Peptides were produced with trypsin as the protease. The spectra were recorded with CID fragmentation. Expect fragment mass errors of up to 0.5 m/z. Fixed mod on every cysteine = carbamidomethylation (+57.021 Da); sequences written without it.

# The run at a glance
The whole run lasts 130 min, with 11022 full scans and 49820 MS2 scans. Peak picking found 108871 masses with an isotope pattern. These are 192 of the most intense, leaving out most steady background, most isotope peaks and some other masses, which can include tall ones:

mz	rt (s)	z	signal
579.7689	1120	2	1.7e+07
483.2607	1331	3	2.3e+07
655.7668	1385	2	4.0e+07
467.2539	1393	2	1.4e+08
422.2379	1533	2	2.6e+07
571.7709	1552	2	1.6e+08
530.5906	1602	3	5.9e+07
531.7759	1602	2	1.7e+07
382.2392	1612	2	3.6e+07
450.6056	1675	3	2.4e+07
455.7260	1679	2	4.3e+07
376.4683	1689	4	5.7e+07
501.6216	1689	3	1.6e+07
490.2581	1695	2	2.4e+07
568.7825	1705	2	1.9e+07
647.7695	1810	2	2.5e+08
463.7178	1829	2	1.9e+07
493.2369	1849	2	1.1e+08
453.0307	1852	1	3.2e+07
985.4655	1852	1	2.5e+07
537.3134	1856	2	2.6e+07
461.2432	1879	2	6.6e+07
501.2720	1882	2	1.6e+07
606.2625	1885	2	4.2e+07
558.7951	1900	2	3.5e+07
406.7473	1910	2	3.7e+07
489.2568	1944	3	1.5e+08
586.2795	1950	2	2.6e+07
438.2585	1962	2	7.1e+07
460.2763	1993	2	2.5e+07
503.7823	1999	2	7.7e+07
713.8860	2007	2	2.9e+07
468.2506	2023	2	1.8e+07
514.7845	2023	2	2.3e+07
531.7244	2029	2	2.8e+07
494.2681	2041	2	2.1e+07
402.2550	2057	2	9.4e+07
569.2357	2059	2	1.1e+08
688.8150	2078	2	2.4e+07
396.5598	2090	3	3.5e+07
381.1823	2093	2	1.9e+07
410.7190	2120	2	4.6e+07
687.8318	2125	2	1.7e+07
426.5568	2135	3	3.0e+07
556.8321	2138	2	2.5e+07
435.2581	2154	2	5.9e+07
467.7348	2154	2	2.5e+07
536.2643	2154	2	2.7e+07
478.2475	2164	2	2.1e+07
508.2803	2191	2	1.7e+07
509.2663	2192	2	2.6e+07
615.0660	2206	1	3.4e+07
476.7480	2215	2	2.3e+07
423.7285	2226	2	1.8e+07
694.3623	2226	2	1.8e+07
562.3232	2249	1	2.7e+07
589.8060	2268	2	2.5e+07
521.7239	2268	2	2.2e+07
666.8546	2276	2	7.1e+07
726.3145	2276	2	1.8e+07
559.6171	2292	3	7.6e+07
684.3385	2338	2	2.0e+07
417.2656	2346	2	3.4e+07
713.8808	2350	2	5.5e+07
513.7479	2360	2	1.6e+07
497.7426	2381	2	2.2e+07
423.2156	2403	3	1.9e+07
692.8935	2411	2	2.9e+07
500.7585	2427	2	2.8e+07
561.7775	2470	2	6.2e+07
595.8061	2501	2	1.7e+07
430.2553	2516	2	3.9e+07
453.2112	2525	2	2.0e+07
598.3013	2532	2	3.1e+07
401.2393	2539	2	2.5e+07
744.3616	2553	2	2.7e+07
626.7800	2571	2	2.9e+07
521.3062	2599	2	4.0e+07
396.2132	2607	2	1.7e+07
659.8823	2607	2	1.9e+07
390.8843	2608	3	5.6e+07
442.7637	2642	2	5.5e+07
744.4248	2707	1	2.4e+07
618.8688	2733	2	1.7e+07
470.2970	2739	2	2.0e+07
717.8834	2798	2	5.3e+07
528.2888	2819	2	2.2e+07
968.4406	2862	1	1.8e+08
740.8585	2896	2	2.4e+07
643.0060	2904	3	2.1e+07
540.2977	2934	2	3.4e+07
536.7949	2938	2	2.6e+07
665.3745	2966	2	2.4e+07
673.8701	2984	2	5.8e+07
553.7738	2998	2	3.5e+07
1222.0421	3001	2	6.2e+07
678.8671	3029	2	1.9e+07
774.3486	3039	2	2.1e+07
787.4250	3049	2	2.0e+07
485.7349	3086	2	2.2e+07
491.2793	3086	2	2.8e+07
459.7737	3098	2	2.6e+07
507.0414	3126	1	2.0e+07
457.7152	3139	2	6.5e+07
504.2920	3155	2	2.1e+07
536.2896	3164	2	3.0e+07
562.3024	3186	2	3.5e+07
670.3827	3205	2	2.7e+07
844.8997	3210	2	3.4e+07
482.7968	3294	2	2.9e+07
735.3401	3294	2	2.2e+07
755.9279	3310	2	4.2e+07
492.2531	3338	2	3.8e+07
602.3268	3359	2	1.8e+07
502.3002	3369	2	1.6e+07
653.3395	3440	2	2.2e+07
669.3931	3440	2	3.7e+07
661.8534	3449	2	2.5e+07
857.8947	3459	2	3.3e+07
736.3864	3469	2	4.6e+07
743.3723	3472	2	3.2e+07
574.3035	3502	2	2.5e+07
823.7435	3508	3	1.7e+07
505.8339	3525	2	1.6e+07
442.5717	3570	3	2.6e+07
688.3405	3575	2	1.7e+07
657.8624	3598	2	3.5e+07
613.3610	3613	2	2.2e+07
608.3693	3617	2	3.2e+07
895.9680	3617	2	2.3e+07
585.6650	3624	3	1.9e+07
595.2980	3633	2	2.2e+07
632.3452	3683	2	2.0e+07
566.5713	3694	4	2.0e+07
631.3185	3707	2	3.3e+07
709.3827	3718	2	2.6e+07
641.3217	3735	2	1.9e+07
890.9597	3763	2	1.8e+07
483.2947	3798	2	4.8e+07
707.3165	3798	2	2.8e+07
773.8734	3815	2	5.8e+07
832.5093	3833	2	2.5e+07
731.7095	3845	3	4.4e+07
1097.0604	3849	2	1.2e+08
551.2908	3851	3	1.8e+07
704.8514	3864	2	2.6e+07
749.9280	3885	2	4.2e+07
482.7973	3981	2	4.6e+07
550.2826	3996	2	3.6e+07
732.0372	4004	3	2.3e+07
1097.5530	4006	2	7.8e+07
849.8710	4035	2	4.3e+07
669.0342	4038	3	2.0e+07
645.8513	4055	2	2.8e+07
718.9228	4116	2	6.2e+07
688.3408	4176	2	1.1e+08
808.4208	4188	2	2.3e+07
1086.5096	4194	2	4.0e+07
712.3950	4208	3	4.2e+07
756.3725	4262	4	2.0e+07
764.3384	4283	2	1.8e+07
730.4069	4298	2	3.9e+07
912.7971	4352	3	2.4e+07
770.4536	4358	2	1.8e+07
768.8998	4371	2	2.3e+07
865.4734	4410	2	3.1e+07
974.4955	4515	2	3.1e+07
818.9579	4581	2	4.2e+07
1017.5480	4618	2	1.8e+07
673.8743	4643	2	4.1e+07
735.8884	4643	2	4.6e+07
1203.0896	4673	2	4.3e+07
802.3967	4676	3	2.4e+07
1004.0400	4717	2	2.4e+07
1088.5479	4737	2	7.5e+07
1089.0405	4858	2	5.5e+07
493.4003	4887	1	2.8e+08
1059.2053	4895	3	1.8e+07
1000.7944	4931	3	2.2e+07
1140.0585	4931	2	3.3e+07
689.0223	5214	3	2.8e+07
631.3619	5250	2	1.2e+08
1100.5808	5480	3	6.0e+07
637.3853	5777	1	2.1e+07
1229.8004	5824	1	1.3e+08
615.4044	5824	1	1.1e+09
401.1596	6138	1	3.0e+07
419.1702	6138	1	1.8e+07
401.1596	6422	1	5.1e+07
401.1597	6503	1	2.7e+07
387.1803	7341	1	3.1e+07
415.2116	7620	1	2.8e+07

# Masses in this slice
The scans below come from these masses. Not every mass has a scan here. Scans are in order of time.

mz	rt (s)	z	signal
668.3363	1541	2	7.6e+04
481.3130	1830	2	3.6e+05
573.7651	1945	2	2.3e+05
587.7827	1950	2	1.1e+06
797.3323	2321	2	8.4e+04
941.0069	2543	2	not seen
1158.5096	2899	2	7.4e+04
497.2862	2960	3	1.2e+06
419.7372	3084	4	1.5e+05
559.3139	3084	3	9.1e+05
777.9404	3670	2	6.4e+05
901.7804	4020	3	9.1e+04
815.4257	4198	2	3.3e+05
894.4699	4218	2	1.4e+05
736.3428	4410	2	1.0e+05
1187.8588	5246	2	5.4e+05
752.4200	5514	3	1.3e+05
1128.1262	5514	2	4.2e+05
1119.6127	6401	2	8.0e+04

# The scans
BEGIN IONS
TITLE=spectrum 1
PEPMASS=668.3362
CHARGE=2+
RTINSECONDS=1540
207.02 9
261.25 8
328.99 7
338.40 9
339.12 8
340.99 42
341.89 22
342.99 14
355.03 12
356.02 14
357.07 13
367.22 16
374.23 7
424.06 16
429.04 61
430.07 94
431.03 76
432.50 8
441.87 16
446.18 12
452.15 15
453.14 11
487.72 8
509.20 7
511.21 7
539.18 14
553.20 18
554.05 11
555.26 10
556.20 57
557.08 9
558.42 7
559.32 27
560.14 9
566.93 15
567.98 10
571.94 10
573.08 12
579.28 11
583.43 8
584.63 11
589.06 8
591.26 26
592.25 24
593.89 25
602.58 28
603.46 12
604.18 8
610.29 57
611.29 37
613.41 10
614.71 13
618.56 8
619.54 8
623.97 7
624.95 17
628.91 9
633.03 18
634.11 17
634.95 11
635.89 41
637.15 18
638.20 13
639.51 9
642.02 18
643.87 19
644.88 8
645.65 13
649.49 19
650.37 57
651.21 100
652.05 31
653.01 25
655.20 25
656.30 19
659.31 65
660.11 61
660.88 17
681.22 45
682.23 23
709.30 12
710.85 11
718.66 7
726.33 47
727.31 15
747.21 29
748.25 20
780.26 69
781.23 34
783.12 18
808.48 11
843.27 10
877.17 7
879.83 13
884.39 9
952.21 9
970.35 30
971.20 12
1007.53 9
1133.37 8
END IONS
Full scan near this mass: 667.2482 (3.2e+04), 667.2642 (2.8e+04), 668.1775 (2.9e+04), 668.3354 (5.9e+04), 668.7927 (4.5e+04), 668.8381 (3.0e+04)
Annotated peaks: b(3) at 328.99, y(6)++ at 340.99, y(3) at 452.15, b(5)-NH3 at 539.18, y(4) at 553.20, b(5) at 556.20, b(5) isotope at 557.08, y(5) at 610.29, y(11)-H2O++ at 623.97, b(6) at 655.20, precursor-H2O++ at 659.31, y(6) at 681.22, y(6) isotope at 682.23, b(7)-NH3 at 709.30, b(7) at 726.33, b(7) isotope at 727.31, y(7) at 780.26, y(7) isotope at 781.23, b(9) at 884.39, y(9) at 1007.53
Possible sequences:
* AEQQVVAGTNYR, firm

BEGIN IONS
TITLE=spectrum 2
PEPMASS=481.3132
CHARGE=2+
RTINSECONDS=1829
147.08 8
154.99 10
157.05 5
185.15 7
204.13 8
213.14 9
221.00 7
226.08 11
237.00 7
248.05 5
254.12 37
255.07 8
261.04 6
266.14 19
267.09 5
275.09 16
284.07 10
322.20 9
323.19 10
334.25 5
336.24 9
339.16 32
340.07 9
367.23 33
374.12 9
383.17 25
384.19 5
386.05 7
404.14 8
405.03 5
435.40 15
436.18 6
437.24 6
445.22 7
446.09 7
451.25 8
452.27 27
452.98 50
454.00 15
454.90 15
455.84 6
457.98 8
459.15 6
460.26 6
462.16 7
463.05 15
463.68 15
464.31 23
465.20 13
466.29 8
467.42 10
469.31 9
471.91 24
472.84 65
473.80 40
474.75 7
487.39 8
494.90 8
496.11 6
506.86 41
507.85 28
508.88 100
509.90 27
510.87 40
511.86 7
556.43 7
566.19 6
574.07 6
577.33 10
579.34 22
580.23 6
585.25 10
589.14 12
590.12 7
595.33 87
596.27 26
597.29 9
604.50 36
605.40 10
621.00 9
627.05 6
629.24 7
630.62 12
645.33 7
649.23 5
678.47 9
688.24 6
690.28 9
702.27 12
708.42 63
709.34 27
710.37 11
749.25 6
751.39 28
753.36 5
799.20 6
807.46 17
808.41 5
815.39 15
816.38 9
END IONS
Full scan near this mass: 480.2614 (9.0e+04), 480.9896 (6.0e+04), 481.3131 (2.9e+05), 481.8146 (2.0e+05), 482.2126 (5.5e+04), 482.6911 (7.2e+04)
Annotated peaks: y(1) at 147.08, b(2) at 154.99, a(3) at 226.08, b(3) at 254.12, y(2)-H2O at 266.14, y(2) at 284.07, b(4) at 367.23, y(3) at 383.17, y(3) isotope at 384.19, y(8)++ at 452.98, b(5)-H2O at 462.16, b(6) at 579.34, b(6) isotope at 580.23, y(5) at 595.33, y(5) isotope at 596.27, b(7) at 678.47, y(6) at 708.42, y(6) isotope at 709.34, y(7) at 807.46, y(7) isotope at 808.41, b(8) at 815.39, b(8) isotope at 816.38
Possible sequences:
* GPVILVVHK, firm

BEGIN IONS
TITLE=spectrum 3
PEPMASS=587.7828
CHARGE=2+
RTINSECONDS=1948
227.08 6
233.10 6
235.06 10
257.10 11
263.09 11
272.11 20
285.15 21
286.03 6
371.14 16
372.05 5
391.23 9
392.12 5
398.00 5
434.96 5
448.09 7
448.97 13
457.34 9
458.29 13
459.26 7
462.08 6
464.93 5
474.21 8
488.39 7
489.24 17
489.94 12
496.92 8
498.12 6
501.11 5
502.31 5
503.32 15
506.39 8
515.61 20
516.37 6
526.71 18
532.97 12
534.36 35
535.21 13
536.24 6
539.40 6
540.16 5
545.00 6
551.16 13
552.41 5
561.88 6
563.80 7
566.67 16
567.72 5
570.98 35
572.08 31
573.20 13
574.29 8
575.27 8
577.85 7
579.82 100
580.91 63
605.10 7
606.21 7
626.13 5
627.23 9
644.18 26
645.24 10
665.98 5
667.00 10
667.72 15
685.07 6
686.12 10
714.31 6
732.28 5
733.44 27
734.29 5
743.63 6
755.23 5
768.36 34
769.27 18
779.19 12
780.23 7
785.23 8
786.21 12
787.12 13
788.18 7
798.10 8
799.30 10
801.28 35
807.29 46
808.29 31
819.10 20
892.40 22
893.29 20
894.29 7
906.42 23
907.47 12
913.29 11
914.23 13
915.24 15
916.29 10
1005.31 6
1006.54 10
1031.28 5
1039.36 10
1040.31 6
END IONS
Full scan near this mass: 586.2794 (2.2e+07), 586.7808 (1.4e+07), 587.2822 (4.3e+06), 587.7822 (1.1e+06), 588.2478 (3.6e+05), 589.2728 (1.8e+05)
Annotated peaks: b(5) at 458.29, y(4) at 489.24, b(7) at 686.12, b(8) at 799.30, b(9) at 914.23
Possible sequences:
* GDLGDLDLDNK, tentative

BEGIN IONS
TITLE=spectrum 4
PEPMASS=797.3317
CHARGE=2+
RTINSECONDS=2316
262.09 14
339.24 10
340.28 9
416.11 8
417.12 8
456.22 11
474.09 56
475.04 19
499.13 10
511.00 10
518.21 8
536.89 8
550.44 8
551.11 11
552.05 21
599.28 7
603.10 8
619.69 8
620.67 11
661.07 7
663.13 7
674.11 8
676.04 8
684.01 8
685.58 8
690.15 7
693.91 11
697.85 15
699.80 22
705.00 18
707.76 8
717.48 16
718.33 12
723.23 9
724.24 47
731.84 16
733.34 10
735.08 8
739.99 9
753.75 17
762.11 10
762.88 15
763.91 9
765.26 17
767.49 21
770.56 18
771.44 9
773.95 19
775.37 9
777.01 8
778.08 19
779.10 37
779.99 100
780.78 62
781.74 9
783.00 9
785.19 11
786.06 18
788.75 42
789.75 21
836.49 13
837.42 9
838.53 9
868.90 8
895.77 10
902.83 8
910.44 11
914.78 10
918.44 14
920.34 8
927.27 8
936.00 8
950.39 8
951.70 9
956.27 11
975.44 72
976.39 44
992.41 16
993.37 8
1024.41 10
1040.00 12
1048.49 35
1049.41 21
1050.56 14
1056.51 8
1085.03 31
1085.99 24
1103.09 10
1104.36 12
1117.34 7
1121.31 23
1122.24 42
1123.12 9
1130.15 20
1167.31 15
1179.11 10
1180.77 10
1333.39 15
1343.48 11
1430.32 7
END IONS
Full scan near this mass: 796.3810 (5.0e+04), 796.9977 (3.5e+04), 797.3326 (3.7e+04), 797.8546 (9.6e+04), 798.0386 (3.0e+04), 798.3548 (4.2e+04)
Annotated peaks: none made
Possible sequences: not identified

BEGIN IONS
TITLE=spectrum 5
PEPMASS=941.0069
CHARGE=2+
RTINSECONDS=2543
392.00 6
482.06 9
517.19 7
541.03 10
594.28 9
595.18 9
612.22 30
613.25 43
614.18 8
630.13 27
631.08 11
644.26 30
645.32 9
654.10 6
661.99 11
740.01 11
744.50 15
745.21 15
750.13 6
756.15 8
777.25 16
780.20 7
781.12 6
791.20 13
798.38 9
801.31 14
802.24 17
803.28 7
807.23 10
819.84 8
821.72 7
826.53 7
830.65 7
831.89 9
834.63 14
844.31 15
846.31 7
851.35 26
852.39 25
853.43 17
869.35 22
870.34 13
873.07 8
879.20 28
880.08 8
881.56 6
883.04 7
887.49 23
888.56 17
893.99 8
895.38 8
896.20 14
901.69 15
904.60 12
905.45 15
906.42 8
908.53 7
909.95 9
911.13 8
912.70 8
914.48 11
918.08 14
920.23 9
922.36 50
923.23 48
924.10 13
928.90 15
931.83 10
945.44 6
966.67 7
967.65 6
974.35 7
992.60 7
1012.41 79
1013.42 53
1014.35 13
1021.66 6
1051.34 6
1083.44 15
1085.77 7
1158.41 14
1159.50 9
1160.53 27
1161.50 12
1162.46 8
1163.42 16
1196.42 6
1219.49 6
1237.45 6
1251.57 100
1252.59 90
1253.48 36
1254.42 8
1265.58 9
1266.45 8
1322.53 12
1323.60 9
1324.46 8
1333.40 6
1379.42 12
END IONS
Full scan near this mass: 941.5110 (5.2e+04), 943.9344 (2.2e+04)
Annotated peaks: b(5)-H2O at 541.03, b(6)-H2O at 612.22, b(6)-NH3 at 613.25, b(6)-NH3 isotope at 614.18, b(6) at 630.13, b(6) isotope at 631.08, y(6) at 644.26, y(6) isotope at 645.32, b(8)-H2O at 780.20, b(8) at 798.38, y(8) at 802.24, y(8) isotope at 803.28, y(17)++ at 819.84, b(9)-H2O at 851.35, b(9) at 869.35, b(9) isotope at 870.34, precursor-H2O++ at 931.83, y(10) at 1012.41, y(10) isotope at 1013.42, y(11) at 1083.44, b(13)-H2O at 1219.49, b(13) at 1237.45, y(13) at 1251.57, y(13) isotope at 1252.59, y(14) at 1322.53, y(14) isotope at 1323.60
Possible sequences:
* IENTTAPAAPLSAPVATTR, good

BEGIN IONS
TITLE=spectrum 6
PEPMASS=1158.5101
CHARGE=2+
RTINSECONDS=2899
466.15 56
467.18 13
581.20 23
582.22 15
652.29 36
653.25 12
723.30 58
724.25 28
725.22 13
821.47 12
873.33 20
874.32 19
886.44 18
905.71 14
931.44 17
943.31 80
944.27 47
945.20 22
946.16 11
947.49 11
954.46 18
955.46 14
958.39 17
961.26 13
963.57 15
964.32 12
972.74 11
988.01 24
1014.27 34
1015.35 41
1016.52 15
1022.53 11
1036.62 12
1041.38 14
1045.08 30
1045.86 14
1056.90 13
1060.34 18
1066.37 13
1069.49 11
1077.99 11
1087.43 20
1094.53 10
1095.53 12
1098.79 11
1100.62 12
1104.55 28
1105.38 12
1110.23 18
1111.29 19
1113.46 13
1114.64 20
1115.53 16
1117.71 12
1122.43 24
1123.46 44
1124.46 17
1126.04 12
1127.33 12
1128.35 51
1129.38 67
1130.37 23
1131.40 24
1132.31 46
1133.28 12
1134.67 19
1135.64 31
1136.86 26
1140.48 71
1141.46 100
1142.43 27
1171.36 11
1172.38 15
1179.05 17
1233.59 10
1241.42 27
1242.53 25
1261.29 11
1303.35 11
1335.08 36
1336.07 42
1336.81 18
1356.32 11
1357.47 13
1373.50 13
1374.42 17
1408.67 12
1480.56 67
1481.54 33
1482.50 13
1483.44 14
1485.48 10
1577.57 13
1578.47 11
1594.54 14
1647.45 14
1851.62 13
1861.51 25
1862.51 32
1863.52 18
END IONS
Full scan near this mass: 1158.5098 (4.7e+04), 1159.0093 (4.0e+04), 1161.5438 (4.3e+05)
Annotated peaks: y(4) at 466.15, y(4) isotope at 467.18, y(5) at 581.20, y(6) at 652.29, y(6) isotope at 653.25, y(7) at 723.30, y(7) isotope at 724.25, y(8) at 886.44, y(17)++ at 931.44, y(9) at 943.31, y(9) isotope at 944.27, y(18)++ at 988.01, y(10) at 1014.27, y(19)++ at 1045.08, y(11) at 1128.35, b(10)-NH3 at 1171.36, y(12) at 1241.42, y(12) isotope at 1242.53, b(12) at 1373.50, y(17) at 1861.51, y(17) isotope at 1862.51
Possible sequences:
* LNNIGCCNELNAGYAADGYAR, firm

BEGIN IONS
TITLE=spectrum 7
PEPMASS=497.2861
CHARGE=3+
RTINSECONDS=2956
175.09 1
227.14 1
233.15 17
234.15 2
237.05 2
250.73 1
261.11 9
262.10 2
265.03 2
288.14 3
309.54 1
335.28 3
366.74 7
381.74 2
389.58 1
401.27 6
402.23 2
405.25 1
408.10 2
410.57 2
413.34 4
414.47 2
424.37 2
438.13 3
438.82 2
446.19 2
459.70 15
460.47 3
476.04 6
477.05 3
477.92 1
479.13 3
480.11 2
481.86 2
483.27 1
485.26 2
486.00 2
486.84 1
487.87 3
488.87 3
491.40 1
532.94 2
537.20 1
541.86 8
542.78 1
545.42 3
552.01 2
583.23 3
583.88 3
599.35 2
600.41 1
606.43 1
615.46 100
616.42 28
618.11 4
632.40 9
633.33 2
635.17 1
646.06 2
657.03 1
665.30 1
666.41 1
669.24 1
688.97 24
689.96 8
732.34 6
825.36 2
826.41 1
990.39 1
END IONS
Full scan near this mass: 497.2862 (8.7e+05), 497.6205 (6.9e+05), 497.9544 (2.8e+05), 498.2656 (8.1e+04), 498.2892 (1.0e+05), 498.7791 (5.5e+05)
Annotated peaks: a(2) at 233.15, b(2) at 261.11, y(2) at 288.14, b(6)++ at 381.74, y(3) at 401.27, y(3) isotope at 402.23, y(7)++ at 413.34, y(11)+++ at 459.70, y(9)-H2O++ at 532.94, y(9)++ at 541.86, b(9)++ at 545.42, y(10)++ at 615.46, y(11)++ at 688.97
Possible sequences:
* LFM(+15.99)EKPEVVLLR, firm

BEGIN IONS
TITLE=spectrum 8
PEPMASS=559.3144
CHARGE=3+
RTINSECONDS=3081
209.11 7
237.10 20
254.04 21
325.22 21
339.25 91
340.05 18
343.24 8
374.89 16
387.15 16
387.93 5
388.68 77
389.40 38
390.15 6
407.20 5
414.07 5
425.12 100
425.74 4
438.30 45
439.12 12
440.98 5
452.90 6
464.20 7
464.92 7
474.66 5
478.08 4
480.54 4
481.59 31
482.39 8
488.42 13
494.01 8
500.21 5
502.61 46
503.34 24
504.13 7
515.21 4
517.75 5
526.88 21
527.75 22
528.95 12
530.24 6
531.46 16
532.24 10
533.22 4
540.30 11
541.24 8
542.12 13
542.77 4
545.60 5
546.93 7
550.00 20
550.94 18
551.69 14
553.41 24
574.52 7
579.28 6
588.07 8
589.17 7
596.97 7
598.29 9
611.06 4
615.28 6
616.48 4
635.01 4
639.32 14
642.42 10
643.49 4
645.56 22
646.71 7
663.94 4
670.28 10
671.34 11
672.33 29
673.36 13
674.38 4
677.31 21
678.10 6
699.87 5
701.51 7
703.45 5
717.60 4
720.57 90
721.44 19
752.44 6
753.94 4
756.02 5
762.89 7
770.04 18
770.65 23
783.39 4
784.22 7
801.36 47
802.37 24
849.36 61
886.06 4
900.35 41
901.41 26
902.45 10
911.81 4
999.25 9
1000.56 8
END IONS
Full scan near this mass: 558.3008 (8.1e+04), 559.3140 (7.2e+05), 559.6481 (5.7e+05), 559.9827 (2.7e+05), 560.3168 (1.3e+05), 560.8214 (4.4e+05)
Annotated peaks: a(2) at 209.11, b(2) at 237.10, b(6)++ at 339.25, y(3) at 387.15, b(7)++ at 388.68, b(8)++ at 438.30, y(9)++ at 500.21, b(9)++ at 502.61, b(10)++ at 531.46, b(5) at 540.30, precursor-H2O+++ at 553.41, y(5)-NH3 at 598.29, y(5) at 615.28, b(12)++ at 645.56, y(12)++ at 671.34, y(6) at 672.33, y(6) isotope at 673.36, b(6) at 677.31, y(13)++ at 720.57, y(14)++ at 770.04, y(7) at 801.36, y(7) isotope at 802.37, y(8) at 900.35, y(8) isotope at 901.41
Possible sequences:
* HVVFGHVVEGLDIVR, firm

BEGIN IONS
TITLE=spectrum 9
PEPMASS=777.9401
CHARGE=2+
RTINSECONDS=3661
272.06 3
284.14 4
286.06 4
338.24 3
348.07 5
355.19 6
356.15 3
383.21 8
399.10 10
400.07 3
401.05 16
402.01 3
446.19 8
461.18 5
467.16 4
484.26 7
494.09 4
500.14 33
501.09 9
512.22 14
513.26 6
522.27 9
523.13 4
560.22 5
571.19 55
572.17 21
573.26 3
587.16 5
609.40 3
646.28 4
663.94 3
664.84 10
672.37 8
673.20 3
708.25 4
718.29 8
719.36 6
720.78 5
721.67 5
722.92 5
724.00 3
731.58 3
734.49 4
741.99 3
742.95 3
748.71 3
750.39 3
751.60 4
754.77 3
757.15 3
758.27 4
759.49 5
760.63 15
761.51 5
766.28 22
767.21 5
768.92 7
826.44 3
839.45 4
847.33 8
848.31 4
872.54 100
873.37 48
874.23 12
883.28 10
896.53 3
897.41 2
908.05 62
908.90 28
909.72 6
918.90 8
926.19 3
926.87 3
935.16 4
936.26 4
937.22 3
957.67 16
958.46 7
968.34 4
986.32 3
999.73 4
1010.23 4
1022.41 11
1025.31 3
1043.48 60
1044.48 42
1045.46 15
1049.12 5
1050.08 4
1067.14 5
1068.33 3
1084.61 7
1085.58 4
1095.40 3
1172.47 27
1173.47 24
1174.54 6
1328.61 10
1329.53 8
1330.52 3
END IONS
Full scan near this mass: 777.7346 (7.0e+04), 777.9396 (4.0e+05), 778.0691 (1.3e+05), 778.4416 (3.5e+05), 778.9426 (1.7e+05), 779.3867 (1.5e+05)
Annotated peaks: b(3) at 284.14, y(4) at 348.07, a(4) at 355.19, b(4) at 383.21, y(5) at 461.18, a(5) at 484.26, b(5) at 512.22, b(5) isotope at 513.26, y(11)++ at 522.27, y(6) at 560.22, b(6) at 609.40, y(14)++ at 664.84, b(7) at 708.25, y(8) at 718.29, y(9) at 847.33, y(9) isotope at 848.31, y(11) at 1043.48, y(11) isotope at 1044.48, y(12) at 1172.47, y(12) isotope at 1173.47, y(14) at 1328.61, y(14) isotope at 1329.53
Possible sequences:
* LIGVEPVESAVLSGGK, firm

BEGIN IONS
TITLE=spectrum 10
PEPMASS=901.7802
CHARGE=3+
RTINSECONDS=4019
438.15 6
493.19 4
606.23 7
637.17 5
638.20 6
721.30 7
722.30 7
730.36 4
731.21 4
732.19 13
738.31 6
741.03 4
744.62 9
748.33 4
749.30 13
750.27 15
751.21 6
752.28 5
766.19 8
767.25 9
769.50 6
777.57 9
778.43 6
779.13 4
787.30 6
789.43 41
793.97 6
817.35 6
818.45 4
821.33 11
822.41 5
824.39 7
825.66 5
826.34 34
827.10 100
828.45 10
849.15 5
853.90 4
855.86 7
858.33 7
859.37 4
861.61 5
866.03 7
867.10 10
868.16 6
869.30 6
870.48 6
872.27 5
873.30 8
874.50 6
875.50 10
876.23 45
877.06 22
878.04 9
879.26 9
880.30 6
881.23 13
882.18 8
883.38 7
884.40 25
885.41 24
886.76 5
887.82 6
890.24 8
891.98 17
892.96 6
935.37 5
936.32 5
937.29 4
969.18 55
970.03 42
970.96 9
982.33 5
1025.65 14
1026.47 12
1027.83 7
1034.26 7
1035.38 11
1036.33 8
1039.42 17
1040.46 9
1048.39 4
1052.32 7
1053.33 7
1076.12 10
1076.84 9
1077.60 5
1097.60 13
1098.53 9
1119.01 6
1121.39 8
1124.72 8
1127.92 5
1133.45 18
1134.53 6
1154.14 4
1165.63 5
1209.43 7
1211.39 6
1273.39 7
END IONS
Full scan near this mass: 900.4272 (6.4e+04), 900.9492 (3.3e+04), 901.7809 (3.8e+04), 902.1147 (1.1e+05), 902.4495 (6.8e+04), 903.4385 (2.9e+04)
Annotated peaks: b(7)-H2O or y(14)++ at 749.30, b(7) at 767.25, y(16)++ at 826.34, y(17)-H2O++ at 867.10, y(17)++ at 876.23, y(18)++ at 969.18, y(19)++ or y(10)-H2O at 1025.65, b(9)-NH3 at 1035.38, b(9)-NH3 isotope at 1036.33, y(20)++ at 1076.12, y(11)-NH3 at 1097.60, y(11)-NH3 isotope at 1098.53, y(21)++ at 1133.45
Possible sequences:
* MSGYNTLWVPGMDHAGIATQVVVEK, good

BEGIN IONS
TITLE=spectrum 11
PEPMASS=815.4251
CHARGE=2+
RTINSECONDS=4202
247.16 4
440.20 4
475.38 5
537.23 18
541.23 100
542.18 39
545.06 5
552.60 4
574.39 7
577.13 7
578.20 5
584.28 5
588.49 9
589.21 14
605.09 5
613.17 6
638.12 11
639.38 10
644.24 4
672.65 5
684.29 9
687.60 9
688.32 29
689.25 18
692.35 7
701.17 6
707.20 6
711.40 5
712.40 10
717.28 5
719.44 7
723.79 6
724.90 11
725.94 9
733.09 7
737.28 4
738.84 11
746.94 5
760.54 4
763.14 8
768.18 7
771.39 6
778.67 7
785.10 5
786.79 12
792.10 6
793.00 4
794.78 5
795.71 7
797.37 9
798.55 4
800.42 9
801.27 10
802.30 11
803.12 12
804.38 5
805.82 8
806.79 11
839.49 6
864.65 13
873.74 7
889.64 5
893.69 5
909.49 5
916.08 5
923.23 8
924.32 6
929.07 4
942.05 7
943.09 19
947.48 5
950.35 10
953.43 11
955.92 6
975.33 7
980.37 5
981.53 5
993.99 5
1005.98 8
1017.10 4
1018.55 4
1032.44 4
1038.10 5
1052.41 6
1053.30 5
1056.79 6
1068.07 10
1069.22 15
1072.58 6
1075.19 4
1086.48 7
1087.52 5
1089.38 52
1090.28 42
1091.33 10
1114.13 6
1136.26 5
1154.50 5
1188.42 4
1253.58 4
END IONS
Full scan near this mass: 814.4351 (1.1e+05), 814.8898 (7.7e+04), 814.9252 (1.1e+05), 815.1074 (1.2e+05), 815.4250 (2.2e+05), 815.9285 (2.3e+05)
Annotated peaks: none made
Possible sequences: unassigned

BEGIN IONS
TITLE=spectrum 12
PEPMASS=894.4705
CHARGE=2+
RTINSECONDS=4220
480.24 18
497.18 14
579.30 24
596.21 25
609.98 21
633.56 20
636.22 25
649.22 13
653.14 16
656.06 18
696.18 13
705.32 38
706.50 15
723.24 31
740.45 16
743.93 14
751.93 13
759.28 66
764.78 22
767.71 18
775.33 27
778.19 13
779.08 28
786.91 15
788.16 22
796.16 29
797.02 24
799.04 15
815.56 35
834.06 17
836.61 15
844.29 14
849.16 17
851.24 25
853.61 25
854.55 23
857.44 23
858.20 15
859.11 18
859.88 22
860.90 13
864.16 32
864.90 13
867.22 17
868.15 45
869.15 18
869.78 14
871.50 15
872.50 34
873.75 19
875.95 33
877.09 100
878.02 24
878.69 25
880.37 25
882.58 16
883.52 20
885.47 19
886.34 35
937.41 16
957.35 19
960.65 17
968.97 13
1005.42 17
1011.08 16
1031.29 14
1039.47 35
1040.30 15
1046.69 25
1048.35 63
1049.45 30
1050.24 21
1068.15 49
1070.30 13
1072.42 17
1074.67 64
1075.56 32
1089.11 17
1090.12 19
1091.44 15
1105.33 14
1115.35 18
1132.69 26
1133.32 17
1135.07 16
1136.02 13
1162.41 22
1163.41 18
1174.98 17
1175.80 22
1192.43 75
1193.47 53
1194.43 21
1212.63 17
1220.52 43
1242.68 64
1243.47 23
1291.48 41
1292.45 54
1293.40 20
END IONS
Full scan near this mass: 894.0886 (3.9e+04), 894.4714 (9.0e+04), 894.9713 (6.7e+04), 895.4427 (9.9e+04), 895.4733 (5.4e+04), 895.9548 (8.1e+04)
Annotated peaks: b(5)-NH3 at 480.24, b(5) at 497.18, b(6)-NH3 at 579.30, b(6) at 596.21, b(7)-NH3 at 636.22, b(7) at 653.14, y(5) at 723.24, b(8) at 740.45, precursor-H2O++ at 885.47, y(8) at 1048.35, y(8) isotope at 1049.45, y(10) at 1192.43, y(10) isotope at 1193.47, b(12) at 1212.63, y(11) at 1291.48
Possible sequences:
* IVANVVGSPDLFNEWK, firm

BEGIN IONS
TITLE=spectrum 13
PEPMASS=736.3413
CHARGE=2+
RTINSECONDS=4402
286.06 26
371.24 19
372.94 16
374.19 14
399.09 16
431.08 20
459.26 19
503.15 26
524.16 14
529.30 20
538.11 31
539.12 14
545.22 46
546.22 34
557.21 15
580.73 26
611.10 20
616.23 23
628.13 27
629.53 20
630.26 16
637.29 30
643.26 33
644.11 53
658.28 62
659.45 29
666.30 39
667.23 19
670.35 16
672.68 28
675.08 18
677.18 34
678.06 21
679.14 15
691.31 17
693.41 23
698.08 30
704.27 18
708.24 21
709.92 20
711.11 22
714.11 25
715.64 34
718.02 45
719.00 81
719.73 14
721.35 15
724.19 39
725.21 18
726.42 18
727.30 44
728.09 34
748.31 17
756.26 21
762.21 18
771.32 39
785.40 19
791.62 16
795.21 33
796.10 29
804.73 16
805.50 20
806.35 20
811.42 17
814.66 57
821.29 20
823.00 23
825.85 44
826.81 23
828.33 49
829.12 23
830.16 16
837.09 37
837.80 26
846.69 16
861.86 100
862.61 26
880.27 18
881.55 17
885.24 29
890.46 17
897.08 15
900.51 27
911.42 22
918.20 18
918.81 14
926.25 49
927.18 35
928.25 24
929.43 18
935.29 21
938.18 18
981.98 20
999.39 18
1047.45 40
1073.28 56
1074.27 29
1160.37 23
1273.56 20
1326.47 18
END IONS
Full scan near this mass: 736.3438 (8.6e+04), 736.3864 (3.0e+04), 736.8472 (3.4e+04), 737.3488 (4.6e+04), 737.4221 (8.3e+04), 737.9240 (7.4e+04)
Annotated peaks: b(3) at 286.06, b(4) at 399.09, y(4) at 538.11, y(4) isotope at 539.12, y(5) at 666.30, y(5) isotope at 667.23, b(6) at 677.18, precursor-H2O++ at 727.30, y(6) at 795.21, y(7) at 926.25, y(7) isotope at 927.18, y(8) at 1073.28, y(8) isotope at 1074.27
Possible sequences:
* GLDLFMEQFEDK, good

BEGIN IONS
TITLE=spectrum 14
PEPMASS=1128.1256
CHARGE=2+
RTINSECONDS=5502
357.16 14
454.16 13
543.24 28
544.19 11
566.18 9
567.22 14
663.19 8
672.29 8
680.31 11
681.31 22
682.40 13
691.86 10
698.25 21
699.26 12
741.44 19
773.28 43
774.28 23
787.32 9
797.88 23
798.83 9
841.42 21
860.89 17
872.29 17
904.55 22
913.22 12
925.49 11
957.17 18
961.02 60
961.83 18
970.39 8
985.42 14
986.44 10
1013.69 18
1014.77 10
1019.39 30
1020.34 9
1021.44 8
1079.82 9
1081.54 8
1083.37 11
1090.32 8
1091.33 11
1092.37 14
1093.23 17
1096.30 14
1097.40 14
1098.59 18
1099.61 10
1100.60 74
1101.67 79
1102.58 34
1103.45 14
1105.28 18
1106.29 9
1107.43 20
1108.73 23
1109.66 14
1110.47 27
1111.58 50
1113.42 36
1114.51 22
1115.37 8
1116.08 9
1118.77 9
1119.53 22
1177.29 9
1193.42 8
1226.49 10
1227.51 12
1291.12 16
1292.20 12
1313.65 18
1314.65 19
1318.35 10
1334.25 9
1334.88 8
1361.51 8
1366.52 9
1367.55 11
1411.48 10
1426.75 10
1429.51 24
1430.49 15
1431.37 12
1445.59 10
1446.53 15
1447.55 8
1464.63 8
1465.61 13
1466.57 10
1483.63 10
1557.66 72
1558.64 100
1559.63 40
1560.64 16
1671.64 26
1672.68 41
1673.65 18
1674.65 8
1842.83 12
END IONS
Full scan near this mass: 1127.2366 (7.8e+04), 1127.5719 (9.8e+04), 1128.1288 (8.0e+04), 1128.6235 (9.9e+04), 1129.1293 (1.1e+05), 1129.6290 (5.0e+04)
Annotated peaks: y(3) at 357.16, b(5)-NH3 at 454.16, y(4) at 543.24, y(4) isotope at 544.19, b(6)-H2O at 566.18, b(6)-NH3 at 567.22, y(5) at 672.29, b(7)-H2O at 680.31, b(7)-NH3 at 681.31, b(7)-NH3 isotope at 682.40, b(7) at 698.25, b(7) isotope at 699.26, y(6) at 773.28, y(6) isotope at 774.28, y(7) at 872.29, y(17)++ at 957.17, y(8) at 985.42, y(8) isotope at 986.44, y(18)++ at 1013.69, y(9) at 1113.42, y(9) isotope at 1114.51, y(10) at 1226.49, y(11) at 1313.65, b(13)-NH3 at 1366.52, b(14)-H2O at 1464.63, b(14)-NH3 at 1465.61, b(14)-NH3 isotope at 1466.57, y(13) at 1557.66, y(14) at 1671.64
Possible sequences:
* QTLAGLNPFSIQLVTEWPIK, firm

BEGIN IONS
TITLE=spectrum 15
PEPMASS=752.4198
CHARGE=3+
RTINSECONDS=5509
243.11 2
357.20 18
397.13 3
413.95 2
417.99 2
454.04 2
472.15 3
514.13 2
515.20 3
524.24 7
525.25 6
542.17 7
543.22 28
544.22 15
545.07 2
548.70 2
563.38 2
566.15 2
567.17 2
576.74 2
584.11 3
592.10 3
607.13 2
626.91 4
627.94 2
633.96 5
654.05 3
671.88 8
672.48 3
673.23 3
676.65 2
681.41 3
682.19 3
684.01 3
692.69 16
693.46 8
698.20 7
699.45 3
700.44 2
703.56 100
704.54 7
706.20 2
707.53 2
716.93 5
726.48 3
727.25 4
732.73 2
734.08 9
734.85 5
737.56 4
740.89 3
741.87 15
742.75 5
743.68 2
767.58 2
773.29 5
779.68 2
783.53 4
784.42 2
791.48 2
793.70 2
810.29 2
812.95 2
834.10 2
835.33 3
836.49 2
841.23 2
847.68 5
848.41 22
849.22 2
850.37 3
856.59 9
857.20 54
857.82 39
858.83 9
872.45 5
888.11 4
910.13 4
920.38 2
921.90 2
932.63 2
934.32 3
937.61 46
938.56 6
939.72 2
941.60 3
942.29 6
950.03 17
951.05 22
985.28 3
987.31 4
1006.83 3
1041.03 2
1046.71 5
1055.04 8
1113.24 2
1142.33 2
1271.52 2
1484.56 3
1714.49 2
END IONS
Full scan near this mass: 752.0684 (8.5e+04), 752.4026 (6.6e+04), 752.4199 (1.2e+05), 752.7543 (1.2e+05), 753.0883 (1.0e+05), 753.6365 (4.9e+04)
Same neutral mass as scan 14, at another charge and at about the same time. Recurring here: scan 14's b(7), y(3), y(4), y(5), y(6), y(7) and y(8).
Annotated peaks: y(3) at 357.20, b(4)-NH3 at 397.13, b(10)++ at 515.20, y(4) at 543.22, b(6)-NH3 at 567.17, b(6) at 584.11, y(5) at 671.88, b(13)++ at 692.69, b(7) at 698.20, b(14)++ at 741.87, y(6) at 773.29, b(16)-H2O++ or b(16)-NH3++ at 848.41, b(16)++ at 857.20, y(7) at 872.45, b(9) at 942.29, b(17)++ at 950.03, y(8) at 985.28, b(19)++ or y(19)-H2O++ at 1055.04
Possible sequences:
* QTLAGLNPFSIQLVTEWPIK, good

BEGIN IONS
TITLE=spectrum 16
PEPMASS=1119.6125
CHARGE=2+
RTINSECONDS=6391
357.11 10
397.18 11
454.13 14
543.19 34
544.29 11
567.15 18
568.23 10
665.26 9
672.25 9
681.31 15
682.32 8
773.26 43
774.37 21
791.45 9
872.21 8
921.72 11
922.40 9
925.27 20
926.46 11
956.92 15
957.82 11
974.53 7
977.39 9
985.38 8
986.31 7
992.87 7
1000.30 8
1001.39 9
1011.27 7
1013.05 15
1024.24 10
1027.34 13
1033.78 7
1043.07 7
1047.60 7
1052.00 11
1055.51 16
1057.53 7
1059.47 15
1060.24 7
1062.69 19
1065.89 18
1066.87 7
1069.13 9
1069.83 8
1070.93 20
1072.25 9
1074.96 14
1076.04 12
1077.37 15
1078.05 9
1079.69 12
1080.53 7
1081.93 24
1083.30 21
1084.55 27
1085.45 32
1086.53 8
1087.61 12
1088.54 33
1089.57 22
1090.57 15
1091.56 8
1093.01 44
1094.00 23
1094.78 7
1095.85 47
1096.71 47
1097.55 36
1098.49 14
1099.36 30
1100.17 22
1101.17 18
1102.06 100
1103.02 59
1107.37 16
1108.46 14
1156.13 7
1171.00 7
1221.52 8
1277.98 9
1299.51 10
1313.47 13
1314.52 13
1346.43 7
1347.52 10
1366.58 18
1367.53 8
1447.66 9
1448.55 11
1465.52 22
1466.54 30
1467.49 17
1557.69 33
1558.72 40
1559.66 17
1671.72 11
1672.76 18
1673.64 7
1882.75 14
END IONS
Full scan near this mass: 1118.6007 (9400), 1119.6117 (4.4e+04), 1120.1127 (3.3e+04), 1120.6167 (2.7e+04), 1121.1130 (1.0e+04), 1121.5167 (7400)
Relative to scan 14, the neutral mass is about 17.03 Da lighter. Shared peaks include that scan's y(5), y(6), y(7), y(8), y(11), y(13), y(14) and y(17)++. Moved by the same mass: that scan's b(7) to 681.31.
Annotated peaks: y(3) at 357.11, b(4) at 397.18, b(5) at 454.13, y(4) at 543.19, y(4) isotope at 544.29, b(6) at 567.15, y(5) at 672.25, b(7) at 681.31, b(7) isotope at 682.32, y(6) at 773.26, y(6) isotope at 774.37, y(7) at 872.21, b(9) at 925.27, b(9) isotope at 926.46, y(17)++ at 956.92, y(8) at 985.38, b(11)-H2O at 1107.37, y(11) at 1313.47, y(11) isotope at 1314.52, b(13) at 1366.58, b(13) isotope at 1367.53, b(14)-H2O at 1447.66, b(14)-NH3 at 1448.55, b(14) at 1465.52, y(13) at 1557.69, y(13) isotope at 1558.72, y(14) at 1671.72
Possible sequences:
* (-17.03)-QTLAGLNPFSIQLVTEWPIK, firm

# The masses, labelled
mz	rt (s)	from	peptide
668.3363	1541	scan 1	AEQQVVAGTNYR
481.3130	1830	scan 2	GPVILVVHK
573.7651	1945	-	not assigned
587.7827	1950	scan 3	GDLGDLDLDNK (only a guess)
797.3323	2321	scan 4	not assigned
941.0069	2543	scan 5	IENTTAPAAPLSAPVATTR
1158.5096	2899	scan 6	LNNIGCCNELNAGYAADGYAR
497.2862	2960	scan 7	LFM(+15.99)EKPEVVLLR
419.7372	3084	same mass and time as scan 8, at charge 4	HVVFGHVVEGLDIVR
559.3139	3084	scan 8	HVVFGHVVEGLDIVR
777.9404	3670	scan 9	LIGVEPVESAVLSGGK
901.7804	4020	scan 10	MSGYNTLWVPGMDHAGIATQVVVEK
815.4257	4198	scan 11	not assigned
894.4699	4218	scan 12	IVANVVGSPDLFNEWK
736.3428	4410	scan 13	GLDLFMEQFEDK
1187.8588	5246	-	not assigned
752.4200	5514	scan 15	QTLAGLNPFSIQLVTEWPIK
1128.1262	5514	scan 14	QTLAGLNPFSIQLVTEWPIK
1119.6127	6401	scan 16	(-17.03)-QTLAGLNPFSIQLVTEWPIK